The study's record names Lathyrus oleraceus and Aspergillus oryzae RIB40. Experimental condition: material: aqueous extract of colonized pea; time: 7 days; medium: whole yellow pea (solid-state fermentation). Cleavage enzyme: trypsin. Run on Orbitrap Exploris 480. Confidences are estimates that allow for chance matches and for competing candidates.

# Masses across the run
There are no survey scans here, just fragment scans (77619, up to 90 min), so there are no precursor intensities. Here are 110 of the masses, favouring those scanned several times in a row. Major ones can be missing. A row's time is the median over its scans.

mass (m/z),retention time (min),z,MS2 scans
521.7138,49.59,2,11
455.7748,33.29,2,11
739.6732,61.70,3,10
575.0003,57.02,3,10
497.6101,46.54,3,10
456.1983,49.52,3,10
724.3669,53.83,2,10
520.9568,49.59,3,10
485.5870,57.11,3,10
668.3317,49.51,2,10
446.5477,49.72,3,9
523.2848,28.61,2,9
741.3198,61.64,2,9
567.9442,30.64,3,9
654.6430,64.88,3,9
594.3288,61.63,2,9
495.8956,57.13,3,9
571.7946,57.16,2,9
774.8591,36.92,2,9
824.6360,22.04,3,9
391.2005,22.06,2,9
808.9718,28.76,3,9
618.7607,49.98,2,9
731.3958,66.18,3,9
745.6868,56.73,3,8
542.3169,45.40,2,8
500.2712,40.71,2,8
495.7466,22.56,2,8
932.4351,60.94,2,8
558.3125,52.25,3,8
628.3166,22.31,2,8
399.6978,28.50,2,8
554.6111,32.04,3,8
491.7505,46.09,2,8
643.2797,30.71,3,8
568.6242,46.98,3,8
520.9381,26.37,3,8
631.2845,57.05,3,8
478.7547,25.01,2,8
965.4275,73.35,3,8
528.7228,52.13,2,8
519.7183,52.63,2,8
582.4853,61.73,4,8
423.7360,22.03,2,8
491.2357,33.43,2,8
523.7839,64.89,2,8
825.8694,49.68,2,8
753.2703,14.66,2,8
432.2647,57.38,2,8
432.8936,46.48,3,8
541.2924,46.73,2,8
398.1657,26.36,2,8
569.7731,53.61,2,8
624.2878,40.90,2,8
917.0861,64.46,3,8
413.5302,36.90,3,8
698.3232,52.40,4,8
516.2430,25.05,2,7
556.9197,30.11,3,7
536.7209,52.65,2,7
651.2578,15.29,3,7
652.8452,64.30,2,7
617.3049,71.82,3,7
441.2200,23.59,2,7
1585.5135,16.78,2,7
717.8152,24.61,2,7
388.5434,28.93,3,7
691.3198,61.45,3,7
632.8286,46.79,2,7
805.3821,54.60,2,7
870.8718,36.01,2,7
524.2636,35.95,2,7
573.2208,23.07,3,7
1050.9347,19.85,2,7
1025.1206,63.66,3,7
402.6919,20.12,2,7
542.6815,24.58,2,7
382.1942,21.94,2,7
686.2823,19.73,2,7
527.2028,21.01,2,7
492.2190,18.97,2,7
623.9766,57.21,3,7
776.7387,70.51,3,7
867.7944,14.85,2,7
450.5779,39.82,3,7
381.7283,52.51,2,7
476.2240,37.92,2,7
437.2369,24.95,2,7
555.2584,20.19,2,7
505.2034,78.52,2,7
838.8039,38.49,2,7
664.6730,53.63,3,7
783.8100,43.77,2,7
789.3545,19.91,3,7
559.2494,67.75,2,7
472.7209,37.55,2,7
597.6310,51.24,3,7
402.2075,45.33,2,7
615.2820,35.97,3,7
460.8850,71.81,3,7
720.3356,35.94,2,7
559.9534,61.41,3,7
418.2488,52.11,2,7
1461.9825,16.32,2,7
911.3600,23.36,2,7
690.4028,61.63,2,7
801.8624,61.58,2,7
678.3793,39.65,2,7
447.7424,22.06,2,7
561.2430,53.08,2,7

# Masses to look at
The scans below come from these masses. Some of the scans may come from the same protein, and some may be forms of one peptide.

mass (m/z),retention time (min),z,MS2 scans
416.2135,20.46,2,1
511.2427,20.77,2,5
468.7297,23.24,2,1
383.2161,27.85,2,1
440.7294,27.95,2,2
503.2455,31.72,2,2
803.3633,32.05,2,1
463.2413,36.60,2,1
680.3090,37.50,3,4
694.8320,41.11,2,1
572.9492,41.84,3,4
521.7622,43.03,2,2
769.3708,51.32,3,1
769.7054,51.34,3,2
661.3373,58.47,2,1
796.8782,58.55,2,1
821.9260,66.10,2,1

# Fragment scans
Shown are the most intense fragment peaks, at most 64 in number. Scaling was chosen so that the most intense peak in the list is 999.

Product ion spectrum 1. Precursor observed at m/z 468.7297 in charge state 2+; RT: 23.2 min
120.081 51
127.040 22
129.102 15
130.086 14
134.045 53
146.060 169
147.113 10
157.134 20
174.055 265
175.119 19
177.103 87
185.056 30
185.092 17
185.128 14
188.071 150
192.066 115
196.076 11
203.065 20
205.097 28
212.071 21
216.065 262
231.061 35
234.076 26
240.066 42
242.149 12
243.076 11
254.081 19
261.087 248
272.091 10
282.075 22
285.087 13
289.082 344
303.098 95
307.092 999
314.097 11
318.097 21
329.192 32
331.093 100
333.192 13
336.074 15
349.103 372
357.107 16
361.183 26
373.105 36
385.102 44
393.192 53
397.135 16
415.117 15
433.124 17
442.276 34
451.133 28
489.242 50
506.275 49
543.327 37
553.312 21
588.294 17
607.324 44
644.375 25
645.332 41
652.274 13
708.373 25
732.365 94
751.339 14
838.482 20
Assignment: GFSGVQGER (fair)
Ion assignments: 120.081: imm(F) | 175.119: y1 | 177.103: a2 | 205.097: b2 | 361.183: y3 | 489.242: y4 | 645.332: y6 | 732.365: y7

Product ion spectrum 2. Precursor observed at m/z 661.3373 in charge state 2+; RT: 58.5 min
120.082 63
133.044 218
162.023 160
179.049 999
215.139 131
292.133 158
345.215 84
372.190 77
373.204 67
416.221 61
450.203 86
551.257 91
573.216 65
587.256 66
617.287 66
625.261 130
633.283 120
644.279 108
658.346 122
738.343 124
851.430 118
Assignment: LETSQVLTTGLC(+57.02) (good)
Ion assignments: 133.044: imm(C(cam)) | 179.049: y1 | 215.139: a2 | 292.133: y2 | 450.203: y4 | 658.346: b6

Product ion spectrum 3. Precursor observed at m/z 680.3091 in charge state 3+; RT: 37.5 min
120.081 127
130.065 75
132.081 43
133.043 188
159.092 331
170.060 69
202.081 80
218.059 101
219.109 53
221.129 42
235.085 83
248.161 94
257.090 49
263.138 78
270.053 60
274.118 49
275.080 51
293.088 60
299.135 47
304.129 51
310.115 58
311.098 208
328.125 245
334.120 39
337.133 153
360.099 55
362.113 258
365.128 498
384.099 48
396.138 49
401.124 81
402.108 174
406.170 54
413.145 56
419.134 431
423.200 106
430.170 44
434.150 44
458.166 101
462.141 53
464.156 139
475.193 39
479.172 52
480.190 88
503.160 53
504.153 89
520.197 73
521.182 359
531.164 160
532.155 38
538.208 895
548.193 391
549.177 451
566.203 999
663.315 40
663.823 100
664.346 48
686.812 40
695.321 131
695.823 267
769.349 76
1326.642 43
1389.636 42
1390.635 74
Assignment: WSQTFPTDM(+15.99)TSHQVETK (tentative)
Ion assignments: 120.081: imm(F) | 159.092: imm(W) | 248.161: y2 | 274.118: b2 | 686.812: y12-NH3++ | 695.321: y12++ | 1389.636: y12

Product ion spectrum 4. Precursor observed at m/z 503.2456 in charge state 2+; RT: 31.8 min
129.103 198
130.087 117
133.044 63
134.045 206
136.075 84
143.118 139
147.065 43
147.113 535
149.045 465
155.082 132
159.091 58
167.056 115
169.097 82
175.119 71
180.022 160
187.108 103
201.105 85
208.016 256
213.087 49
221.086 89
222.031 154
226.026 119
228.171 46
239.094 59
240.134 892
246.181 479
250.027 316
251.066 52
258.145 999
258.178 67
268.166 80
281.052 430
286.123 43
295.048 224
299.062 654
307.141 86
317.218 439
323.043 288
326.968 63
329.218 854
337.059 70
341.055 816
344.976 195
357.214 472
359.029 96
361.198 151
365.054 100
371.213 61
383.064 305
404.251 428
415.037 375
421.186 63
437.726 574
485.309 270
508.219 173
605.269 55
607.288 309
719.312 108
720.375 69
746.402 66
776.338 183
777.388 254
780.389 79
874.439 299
Assignment: MPGIVSNC(+57.02)K (firm)
Ion assignments: 129.103: y1-H2O | 130.087: y1-NH3 | 133.044: imm(C(cam)) | 147.113: y1 | 201.105: a2 | 286.123: b3 | 307.141: y2 | 421.186: y3 | 437.726: y8++ | 508.219: y4 | 607.288: y5 | 720.375: y6 | 777.388: y7 | 874.439: y8

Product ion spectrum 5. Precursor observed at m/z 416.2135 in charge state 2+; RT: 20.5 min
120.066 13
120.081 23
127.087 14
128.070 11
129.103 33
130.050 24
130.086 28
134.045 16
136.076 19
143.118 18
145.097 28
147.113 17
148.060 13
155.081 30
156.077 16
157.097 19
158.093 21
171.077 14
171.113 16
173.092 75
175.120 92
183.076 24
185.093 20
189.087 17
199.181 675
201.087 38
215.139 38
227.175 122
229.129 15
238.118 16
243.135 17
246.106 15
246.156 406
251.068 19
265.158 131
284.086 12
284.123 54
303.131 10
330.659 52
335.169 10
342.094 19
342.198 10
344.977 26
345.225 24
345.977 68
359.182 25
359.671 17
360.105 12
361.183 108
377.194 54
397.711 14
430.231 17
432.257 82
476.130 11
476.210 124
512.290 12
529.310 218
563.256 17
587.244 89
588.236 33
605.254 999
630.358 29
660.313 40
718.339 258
Assignment: ILEDEGR (speculative); or LIEDEGR (speculative)
Ion assignments for the first candidate: 158.093: y1-NH3 | 175.120: y1 | 199.181: a2 | 215.139: internal LE-CO | 227.175: b2 | 243.135: internal LE | 303.131: y5++ | 359.671: y6++ | 361.183: y3 | 476.210: y4 | 587.244: y5-H2O | 605.254: y5 | 718.339: y6

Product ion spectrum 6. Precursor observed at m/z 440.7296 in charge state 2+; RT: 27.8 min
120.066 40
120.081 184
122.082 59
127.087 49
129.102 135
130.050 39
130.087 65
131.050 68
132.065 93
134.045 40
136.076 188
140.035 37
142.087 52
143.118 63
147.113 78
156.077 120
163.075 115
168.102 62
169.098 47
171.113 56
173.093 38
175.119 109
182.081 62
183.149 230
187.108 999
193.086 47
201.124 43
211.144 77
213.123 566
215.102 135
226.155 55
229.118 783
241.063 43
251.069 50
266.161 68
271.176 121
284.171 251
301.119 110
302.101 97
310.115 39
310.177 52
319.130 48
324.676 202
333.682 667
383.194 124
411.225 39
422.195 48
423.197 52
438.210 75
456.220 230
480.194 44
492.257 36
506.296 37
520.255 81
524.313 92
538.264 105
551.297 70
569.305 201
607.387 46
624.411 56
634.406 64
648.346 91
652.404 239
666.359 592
Assignment: DVPIGDHK (firm)
Ion assignments: 129.102: y1-H2O | 130.087: y1-NH3 | 143.118: internal IG-CO | 147.113: y1 | 171.113: internal IG | 183.149: internal PI-CO | 187.108: a2 | 211.144: internal PI | 215.102: b2 | 266.161: y2-H2O | 284.171: y2 | 310.115: internal GDH | 324.676: y6-H2O++ | 333.682: y6++ | 383.194: internal PIGD | 423.197: internal IGDH | 438.210: y4-H2O | 456.220: y4 | 520.255: internal PIGDH | 551.297: y5-H2O | 569.305: y5 | 648.346: y6-H2O | 666.359: y6

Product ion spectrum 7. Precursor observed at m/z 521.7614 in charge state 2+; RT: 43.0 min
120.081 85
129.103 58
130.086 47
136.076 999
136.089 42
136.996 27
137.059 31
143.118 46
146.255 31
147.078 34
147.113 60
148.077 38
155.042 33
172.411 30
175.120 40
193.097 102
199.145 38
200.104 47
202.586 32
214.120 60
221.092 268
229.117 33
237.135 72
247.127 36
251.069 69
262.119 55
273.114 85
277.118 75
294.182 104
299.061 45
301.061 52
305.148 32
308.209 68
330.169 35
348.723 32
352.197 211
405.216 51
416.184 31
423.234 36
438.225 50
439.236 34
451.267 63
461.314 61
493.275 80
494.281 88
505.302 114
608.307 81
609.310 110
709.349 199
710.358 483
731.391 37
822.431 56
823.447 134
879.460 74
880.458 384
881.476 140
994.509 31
Assignment: YGITDAQFK (firm)
Ion assignments: 120.081: imm(F) | 129.103: y1-H2O | 130.086: y1-NH3 | 136.076: imm(Y) | 147.113: y1 | 193.097: a2 | 200.104: internal AQ | 221.092: b2 | 294.182: y2 | 330.169: internal ITD | 405.216: y3-NH3 | 493.275: y4 | 608.307: y5 | 709.349: y6 | 822.431: y7 | 879.460: y8

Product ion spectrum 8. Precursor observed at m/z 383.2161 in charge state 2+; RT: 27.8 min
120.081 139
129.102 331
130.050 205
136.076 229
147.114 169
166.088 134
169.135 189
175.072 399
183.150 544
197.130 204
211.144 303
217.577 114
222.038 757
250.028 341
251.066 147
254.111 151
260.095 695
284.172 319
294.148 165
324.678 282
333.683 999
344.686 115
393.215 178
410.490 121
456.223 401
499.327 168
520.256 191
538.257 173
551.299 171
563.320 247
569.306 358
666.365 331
Compared with scan 6, the neutral mass is about 115.03 Da lighter. The peaks in common include that scan's y1, y2, y4, y5, y6 and y6++.
Assignment: VPIGDHK (firm)
Ion assignments: 129.102: y1-H2O | 147.114: y1 | 169.135: a2 | 197.130: b2 | 284.172: y2 | 324.678: y6-H2O++ | 333.683: y6++ | 456.223: y4 | 520.256: internal PIGDH | 551.299: y5-H2O | 569.306: y5 | 666.365: y6

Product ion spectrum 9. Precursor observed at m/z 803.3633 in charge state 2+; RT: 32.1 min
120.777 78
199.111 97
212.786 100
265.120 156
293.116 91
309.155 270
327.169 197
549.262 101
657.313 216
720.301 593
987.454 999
Assignment: YEPTQPGIPSNC(+57.02)DK (tentative)
Ion assignments: 265.120: a2 | 293.116: b2 | 549.262: y10-H2O++ | 657.313: y12++ | 720.301: y6 | 987.454: y9

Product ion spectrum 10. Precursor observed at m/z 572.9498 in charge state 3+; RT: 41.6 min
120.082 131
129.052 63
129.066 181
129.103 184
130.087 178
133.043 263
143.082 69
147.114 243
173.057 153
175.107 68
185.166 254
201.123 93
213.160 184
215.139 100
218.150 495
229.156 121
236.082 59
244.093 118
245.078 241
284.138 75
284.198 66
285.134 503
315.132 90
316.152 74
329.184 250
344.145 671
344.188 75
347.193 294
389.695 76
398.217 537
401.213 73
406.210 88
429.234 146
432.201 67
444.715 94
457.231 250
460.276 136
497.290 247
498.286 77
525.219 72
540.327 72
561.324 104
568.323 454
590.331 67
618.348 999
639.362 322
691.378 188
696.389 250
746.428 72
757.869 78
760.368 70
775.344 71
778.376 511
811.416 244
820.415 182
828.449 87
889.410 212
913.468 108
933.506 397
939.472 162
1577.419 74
Assignment: FHLVAAGDQC(+57.02)GTIEAK (firm)
Ion assignments: 120.082: imm(F) | 129.066: internal AG | 129.103: y1-H2O | 130.087: y1-NH3 | 133.043: imm(C(cam)) | 143.082: internal AA | 147.114: y1 | 173.057: internal GD | 185.166: internal LV-CO | 201.123: y2-NH3 | 213.160: internal LV | 215.139: internal TI | 218.150: y2 | 244.093: internal DQ | 284.198: internal LVA | 285.134: b2 | 315.132: internal AAGD | 329.184: y3-H2O | 347.193: y3 | 389.695: y7++ | 398.217: b3 | 406.210: b8++ | 444.715: y8-H2O++ | 460.276: y4 | 497.290: b4 | 540.327: a5 | 561.324: y5 | 568.323: b5 | 618.348: y6 | 639.362: b6 | 696.389: b7 | 760.368: y7-H2O | 778.376: y7 | 811.416: b8 | 889.410: y8-NH3 | 939.472: b9

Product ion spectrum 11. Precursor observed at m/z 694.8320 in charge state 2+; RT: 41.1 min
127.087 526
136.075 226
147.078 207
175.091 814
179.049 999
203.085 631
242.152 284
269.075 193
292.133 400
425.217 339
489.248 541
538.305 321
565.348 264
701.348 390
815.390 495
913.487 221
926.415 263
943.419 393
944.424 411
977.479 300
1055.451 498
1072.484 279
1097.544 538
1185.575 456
Assignment: TVSHIYNPGGAIC(+57.02) (firm)
Ion assignments: 136.075: imm(Y) | 179.049: y1 | 242.152: internal GAI | 292.133: y2 | 425.217: b4 | 538.305: b5 | 701.348: b6 | 815.390: b7 | 1097.544: b11

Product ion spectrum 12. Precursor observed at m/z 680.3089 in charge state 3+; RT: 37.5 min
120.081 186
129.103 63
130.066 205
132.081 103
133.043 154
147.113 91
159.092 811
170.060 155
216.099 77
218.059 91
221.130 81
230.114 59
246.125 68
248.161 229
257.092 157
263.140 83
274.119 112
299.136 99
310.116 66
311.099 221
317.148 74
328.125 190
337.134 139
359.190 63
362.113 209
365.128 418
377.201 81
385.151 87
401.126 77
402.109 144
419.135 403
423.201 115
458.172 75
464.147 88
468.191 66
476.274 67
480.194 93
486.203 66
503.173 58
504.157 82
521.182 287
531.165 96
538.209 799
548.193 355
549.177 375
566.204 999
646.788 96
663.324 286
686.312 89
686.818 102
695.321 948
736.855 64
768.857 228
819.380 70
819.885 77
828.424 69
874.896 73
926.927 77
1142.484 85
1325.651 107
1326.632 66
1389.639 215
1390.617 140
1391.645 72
Assignment: WSQTFPTDM(+15.99)TSHQVETK (firm)
Ion assignments: 120.081: imm(F) | 129.103: y1-H2O | 147.113: y1 | 159.092: imm(W) | 246.125: a2 | 248.161: y2 | 274.119: b2 | 299.136: internal SQT-H2O | 317.148: internal SQT | 359.190: y3-H2O | 377.201: y3 | 385.151: b3-NH3 | 476.274: y4 | 486.203: b4-NH3 | 663.324: y12-CH4SO++ | 686.312: y12-H2O++ | 686.818: y12-H2O++ 13C | 695.321: y12++ | 736.855: y13-CH4SO++ | 768.857: y13++ | 819.380: y14++ | 819.885: y14++ 13C | 828.424: y7 | 874.896: y15-NH3++ | 926.927: y16++ | 1389.639: y12

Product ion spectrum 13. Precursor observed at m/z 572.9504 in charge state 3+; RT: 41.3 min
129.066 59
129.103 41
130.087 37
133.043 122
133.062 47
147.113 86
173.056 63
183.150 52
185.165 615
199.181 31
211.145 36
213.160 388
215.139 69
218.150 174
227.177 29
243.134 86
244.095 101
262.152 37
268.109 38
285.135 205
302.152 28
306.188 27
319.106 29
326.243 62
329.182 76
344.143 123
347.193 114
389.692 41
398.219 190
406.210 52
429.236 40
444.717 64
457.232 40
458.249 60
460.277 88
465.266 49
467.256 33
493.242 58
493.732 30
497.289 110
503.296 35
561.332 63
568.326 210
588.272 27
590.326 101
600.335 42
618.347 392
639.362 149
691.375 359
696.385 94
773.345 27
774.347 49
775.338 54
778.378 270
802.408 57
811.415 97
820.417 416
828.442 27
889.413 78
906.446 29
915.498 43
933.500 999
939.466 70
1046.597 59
The same precursor as scan 10 and at about the same time. Recurring here: scan 10's y1, y2, y3, y4, y5, y6, y7 and y7++.
Assignment: FHLVAAGDQC(+57.02)GTIEAK (firm)
Ion assignments: 129.103: y1-H2O | 130.087: y1-NH3 | 133.043: imm(C(cam)) | 147.113: y1 | 218.150: y2 | 244.095: internal AGD | 285.135: b2 | 319.106: internal C(+57.02)GT | 329.182: y3-H2O | 347.193: y3 | 389.692: y7++ | 398.219: b3 | 406.210: b8++ | 444.717: y8-H2O++ | 460.277: y4 | 497.289: b4 | 561.332: y5 | 568.326: b5 | 600.335: y6-H2O | 618.347: y6 | 639.362: b6 | 696.385: b7 | 778.378: y7 | 811.415: b8 | 889.413: y8-NH3 | 906.446: y8 | 939.466: b9
Looks chimeric with: VILETSQLSR [z=2] - 213.160: b2 | 262.152: y2 | 326.243: b3 | 503.296: y4 | 590.326: y5 | 691.375: y6 | 820.417: y7 | 933.500: y8

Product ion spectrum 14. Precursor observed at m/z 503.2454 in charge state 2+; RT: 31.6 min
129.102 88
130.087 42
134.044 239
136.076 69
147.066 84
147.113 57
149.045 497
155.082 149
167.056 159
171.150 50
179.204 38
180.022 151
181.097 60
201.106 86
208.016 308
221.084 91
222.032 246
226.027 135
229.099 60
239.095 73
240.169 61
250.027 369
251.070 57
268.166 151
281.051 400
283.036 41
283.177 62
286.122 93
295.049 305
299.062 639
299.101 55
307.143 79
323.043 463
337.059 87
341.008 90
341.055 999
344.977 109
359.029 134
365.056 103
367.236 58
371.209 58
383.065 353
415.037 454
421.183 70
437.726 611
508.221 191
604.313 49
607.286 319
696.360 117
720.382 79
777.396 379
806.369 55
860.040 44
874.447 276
The same precursor as scan 4 and at about the same time. The peaks in common include scan 4's y2, y3, y4, y5, y6, y7, y8 and y8++.
Assignment: MPGIVSNC(+57.02)K (firm)
Ion assignments: 129.102: y1-H2O | 130.087: y1-NH3 | 147.113: y1 | 201.106: a2 | 229.099: b2 | 268.166: internal PGI | 286.122: b3 | 307.143: y2 | 367.236: internal PGIV | 421.183: y3 | 437.726: y8++ | 508.221: y4 | 607.286: y5 | 720.382: y6 | 777.396: y7 | 874.447: y8

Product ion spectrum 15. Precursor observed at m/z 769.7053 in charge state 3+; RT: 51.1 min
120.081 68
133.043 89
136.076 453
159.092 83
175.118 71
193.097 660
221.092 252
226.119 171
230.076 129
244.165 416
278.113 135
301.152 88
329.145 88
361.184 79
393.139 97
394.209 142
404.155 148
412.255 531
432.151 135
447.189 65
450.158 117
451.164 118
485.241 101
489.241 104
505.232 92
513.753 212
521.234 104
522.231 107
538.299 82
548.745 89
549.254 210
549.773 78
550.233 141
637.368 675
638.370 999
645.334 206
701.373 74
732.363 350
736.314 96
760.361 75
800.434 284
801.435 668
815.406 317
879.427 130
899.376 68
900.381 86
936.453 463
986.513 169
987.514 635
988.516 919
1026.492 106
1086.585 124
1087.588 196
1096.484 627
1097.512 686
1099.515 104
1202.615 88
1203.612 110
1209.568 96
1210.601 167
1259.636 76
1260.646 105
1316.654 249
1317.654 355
Assignment: TVSHIYNPGGAIC(+57.02)GFSGVQGER at M+1 (firm)
Ion assignments: 120.081: imm(F) | 133.043: imm(C(cam)) | 136.076: imm(Y) | 175.118: y1 | 361.184: y3 | 485.241: b9++ | 489.241: y4 | 505.232: b10-NH3++ | 513.753: b10++ | 538.299: b5 | 548.745: y10++ | 645.334: y6 | 732.363: y7 | 815.406: b7 | 879.427: y8 | 936.453: y9 | 1026.492: b10 | 1096.484: y10 | 1209.568: y11

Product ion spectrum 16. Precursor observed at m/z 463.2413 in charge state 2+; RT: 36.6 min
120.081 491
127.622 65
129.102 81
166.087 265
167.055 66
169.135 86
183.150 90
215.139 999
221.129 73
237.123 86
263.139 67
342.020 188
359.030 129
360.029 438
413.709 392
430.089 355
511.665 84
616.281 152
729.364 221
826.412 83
Assignment: unassigned

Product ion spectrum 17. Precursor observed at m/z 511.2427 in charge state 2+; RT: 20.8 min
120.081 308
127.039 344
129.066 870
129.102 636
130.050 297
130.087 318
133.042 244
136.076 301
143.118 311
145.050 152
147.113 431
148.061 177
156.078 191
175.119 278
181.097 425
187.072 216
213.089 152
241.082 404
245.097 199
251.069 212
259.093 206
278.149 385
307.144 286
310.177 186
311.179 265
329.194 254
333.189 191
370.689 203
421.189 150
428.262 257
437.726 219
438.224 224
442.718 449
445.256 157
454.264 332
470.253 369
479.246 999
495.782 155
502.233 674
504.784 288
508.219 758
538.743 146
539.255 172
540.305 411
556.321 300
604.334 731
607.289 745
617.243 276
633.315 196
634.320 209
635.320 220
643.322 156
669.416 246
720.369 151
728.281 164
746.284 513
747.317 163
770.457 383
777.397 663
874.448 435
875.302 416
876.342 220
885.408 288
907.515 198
Relative to scan 4, this peptide measures about 15.99 Da heavier. The peaks in common include that scan's y2, y3, y4, y5, y6, y7, y8 and y8++.
Assignment: M(+15.99)PGIVSNC(+57.02)K (firm)
Ion assignments: 129.102: y1-H2O | 130.087: y1-NH3 | 133.042: imm(C(cam)) | 147.113: y1 | 181.097: b2-CH4SO | 245.097: b2 | 307.144: y2 | 421.189: y3 | 437.726: y8++ | 438.224: y8++ 13C | 454.264: internal PGIVS | 479.246: precursor-CH4SO++ | 502.233: precursor-H2O++ | 508.219: y4 | 607.289: y5 | 720.369: y6 | 777.397: y7 | 874.448: y8

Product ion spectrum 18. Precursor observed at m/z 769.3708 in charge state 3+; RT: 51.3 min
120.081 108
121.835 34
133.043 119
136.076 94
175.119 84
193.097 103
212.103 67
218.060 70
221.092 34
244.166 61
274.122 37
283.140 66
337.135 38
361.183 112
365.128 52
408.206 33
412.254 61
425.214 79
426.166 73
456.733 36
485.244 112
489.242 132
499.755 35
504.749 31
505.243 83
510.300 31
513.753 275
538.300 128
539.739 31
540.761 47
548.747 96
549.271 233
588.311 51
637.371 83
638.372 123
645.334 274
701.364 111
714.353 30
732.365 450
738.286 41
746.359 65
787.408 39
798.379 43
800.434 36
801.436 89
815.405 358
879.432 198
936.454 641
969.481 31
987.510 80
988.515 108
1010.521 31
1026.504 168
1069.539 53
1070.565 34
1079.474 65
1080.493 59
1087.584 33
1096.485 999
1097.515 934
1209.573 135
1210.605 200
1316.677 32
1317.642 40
Compared with scan 11, the neutral mass is about 917.44 Da heavier. The peaks in common include that scan's b4, b5, b6 and b7. Moved by the same mass: that scan's y1 to 1096.485 (y10 here), y2 to 1209.573 (y11 here).
Assignment: TVSHIYNPGGAIC(+57.02)GFSGVQGER (firm)
Ion assignments: 120.081: imm(F) | 133.043: imm(C(cam)) | 136.076: imm(Y) | 175.119: y1 | 212.103: internal NP | 218.060: internal C(+57.02)G | 274.122: internal IC(+57.02) | 283.140: internal PGGA | 361.183: y3 | 365.128: internal C(+57.02)GF | 408.206: b7++ | 425.214: b4 | 456.733: b8++ | 485.244: b9++ | 489.242: y4 | 504.749: b10-H2O++ | 505.243: b10-NH3++ | 510.300: a5 | 513.753: b10++ | 538.300: b5 | 539.739: y10-H2O++ | 540.761: b11-NH3++ | 548.747: y10++ | 549.271: b11++ | 588.311: y5 | 645.334: y6 | 701.364: b6 | 732.365: y7 | 746.359: y15++ | 787.408: a7 | 798.379: b7-NH3 | 815.405: b7 | 879.432: y8 | 936.454: y9 | 969.481: b9 | 1026.504: b10 | 1096.485: y10 | 1209.573: y11

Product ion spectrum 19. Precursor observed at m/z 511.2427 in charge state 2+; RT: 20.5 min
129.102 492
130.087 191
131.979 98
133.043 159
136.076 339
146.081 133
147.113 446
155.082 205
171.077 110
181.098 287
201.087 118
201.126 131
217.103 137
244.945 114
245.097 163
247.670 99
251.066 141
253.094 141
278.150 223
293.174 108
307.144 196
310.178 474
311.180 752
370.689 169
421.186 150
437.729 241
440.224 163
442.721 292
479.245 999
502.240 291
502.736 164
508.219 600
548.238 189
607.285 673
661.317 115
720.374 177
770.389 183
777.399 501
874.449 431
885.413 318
Same precursor as scan 17 and at about the same time. Recurring here: that scan's y2, y3, y4, y5, y6, y7, y8 and y8++.
Assignment: M(+15.99)PGIVSNC(+57.02)K (firm)
Ion assignments: 129.102: y1-H2O | 130.087: y1-NH3 | 133.043: imm(C(cam)) | 147.113: y1 | 181.098: b2-CH4SO | 217.103: a2 | 245.097: b2 | 307.144: y2 | 421.186: y3 | 437.729: y8++ | 479.245: precursor-CH4SO++ | 502.240: precursor-H2O++ | 502.736: precursor-NH3++ | 508.219: y4 | 607.285: y5 | 720.374: y6 | 777.399: y7 | 874.449: y8

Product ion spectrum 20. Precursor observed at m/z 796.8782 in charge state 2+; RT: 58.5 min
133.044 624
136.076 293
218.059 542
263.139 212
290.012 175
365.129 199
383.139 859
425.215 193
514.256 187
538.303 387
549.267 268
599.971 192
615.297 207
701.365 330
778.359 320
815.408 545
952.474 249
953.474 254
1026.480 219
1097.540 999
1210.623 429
Relative to scan 11, the neutral mass is about 204.09 Da heavier. Shared peaks include scan 11's b4, b5, b6, b7 and b11. Moved by the same mass: scan 11's y1 to 383.139 (y3 here).
Assignment: TVSHIYNPGGAIC(+57.02)GF (firm)
Ion assignments: 133.044: imm(C(cam)) | 136.076: imm(Y) | 218.059: internal C(+57.02)G | 365.129: y3-H2O | 383.139: y3 | 425.215: b4 | 538.303: b5 | 549.267: b11++ | 701.365: b6 | 778.359: y8 | 815.408: b7 | 1097.540: b11 | 1210.623: b12

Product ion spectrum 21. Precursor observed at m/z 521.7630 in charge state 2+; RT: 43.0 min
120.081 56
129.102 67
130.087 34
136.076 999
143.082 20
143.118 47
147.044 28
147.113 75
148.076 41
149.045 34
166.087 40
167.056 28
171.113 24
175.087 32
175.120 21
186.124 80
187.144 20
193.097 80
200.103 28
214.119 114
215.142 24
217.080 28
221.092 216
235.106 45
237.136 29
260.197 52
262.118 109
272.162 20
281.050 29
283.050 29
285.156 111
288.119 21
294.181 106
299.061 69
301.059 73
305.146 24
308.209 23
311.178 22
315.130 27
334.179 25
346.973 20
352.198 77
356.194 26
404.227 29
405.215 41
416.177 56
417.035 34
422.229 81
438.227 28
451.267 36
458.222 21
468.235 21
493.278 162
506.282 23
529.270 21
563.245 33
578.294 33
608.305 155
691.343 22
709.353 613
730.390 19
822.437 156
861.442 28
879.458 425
The same precursor as scan 7 and at about the same time. The peaks in common include that scan's b2, y1, y2, y4, y5, y6, y7 and y8.
Assignment: YGITDAQFK (firm)
Ion assignments: 120.081: imm(F) | 129.102: y1-H2O | 130.087: y1-NH3 | 136.076: imm(Y) | 143.118: internal GI-CO | 147.113: y1 | 171.113: internal GI | 187.144: internal IT-CO | 193.097: a2 | 200.103: internal AQ | 215.142: internal IT | 217.080: internal TD | 221.092: b2 | 272.162: internal GIT | 288.119: internal TDA | 294.181: y2 | 315.130: internal DAQ | 334.179: b3 | 404.227: y3-H2O | 405.215: y3-NH3 | 416.177: internal TDAQ | 493.278: y4 | 608.305: y5 | 691.343: y6-H2O | 709.353: y6 | 822.437: y7 | 861.442: y8-H2O | 879.458: y8

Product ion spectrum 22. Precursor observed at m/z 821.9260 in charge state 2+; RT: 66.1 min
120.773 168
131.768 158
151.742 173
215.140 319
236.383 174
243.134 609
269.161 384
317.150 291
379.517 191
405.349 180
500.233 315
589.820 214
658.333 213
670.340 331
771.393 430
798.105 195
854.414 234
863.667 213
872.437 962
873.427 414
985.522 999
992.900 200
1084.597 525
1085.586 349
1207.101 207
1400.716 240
Against scan 2, this peptide measures about 321.18 Da heavier. The peaks in common include that scan's b6. Moved by the same mass: scan 2's y1 to 500.233 (y4 here), y4 to 771.393 (y7 here).
Assignment: LETSQVLTTGLC(+57.02)AHL (firm)
Ion assignments: 215.140: a2 | 243.134: b2 | 269.161: y2 | 317.150: internal TSQ | 500.233: y4 | 658.333: b6 | 670.340: y6 | 771.393: y7 | 854.414: y8-H2O | 872.437: y8 | 985.522: y9 | 1084.597: y10 | 1400.716: y13

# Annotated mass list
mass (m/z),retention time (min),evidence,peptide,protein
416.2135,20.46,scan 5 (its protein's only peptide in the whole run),ILEDEGR (only a guess),"DNA, SC023 (Q2UHI9), if the peptide is right (rests on one peptide)"
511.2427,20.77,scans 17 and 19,M(+15.99)PGIVSNC(+57.02)K,"DNA, SC010 (Q2TWU2)"
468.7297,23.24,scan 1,GFSGVQGER (uncertain),"DNA, SC113 (Q2U5C7), if the peptide is right"
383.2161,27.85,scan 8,VPIGDHK,"DNA, SC113 (Q2U5C7)"
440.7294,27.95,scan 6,DVPIGDHK,"DNA, SC113 (Q2U5C7)"
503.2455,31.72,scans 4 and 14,MPGIVSNC(+57.02)K,"DNA, SC010 (Q2TWU2)"
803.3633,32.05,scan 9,YEPTQPGIPSNC(+57.02)DK (uncertain),"DNA, SC010 (Q2TWU2), if the peptide is right"
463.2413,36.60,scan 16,unlabelled,-
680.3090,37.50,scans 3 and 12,WSQTFPTDM(+15.99)TSHQVETK,"DNA, SC113 (Q2U5C7)"
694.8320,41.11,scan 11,TVSHIYNPGGAIC(+57.02),"DNA, SC113 (Q2U5C7)"
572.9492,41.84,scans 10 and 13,FHLVAAGDQC(+57.02)GTIEAK,"DNA, SC010 (Q2TWU2)"
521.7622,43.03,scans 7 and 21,YGITDAQFK,"DNA, SC010 (Q2TWU2)"
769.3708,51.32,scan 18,TVSHIYNPGGAIC(+57.02)GFSGVQGER,"DNA, SC113 (Q2U5C7)"
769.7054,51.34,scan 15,TVSHIYNPGGAIC(+57.02)GFSGVQGER at M+1,"DNA, SC113 (Q2U5C7)"
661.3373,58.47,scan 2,LETSQVLTTGLC(+57.02),"DNA, SC113 (Q2U5C7)"
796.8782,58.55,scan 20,TVSHIYNPGGAIC(+57.02)GF,"DNA, SC113 (Q2U5C7)"
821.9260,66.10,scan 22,LETSQVLTTGLC(+57.02)AHL,"DNA, SC113 (Q2U5C7)"

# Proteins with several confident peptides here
- Scans 2, 6, 8, 11, 12, 15, 18, 20 and 22: 8 peptides of DNA, SC113 (AO090113000196, Q2U5C7). These scans cover residues 42-58, 60-81 and 83-105 of its 105 residues. Scans 1 and 3 may belong here too.
- Scans 4, 7, 10, 13, 14, 17, 19 and 21: 3 peptides of DNA, SC010 (AO090010000417, Q2TWU2). These scans cover residues 48-72 and 119-127 of its 176 residues. Scan 9 may belong here too.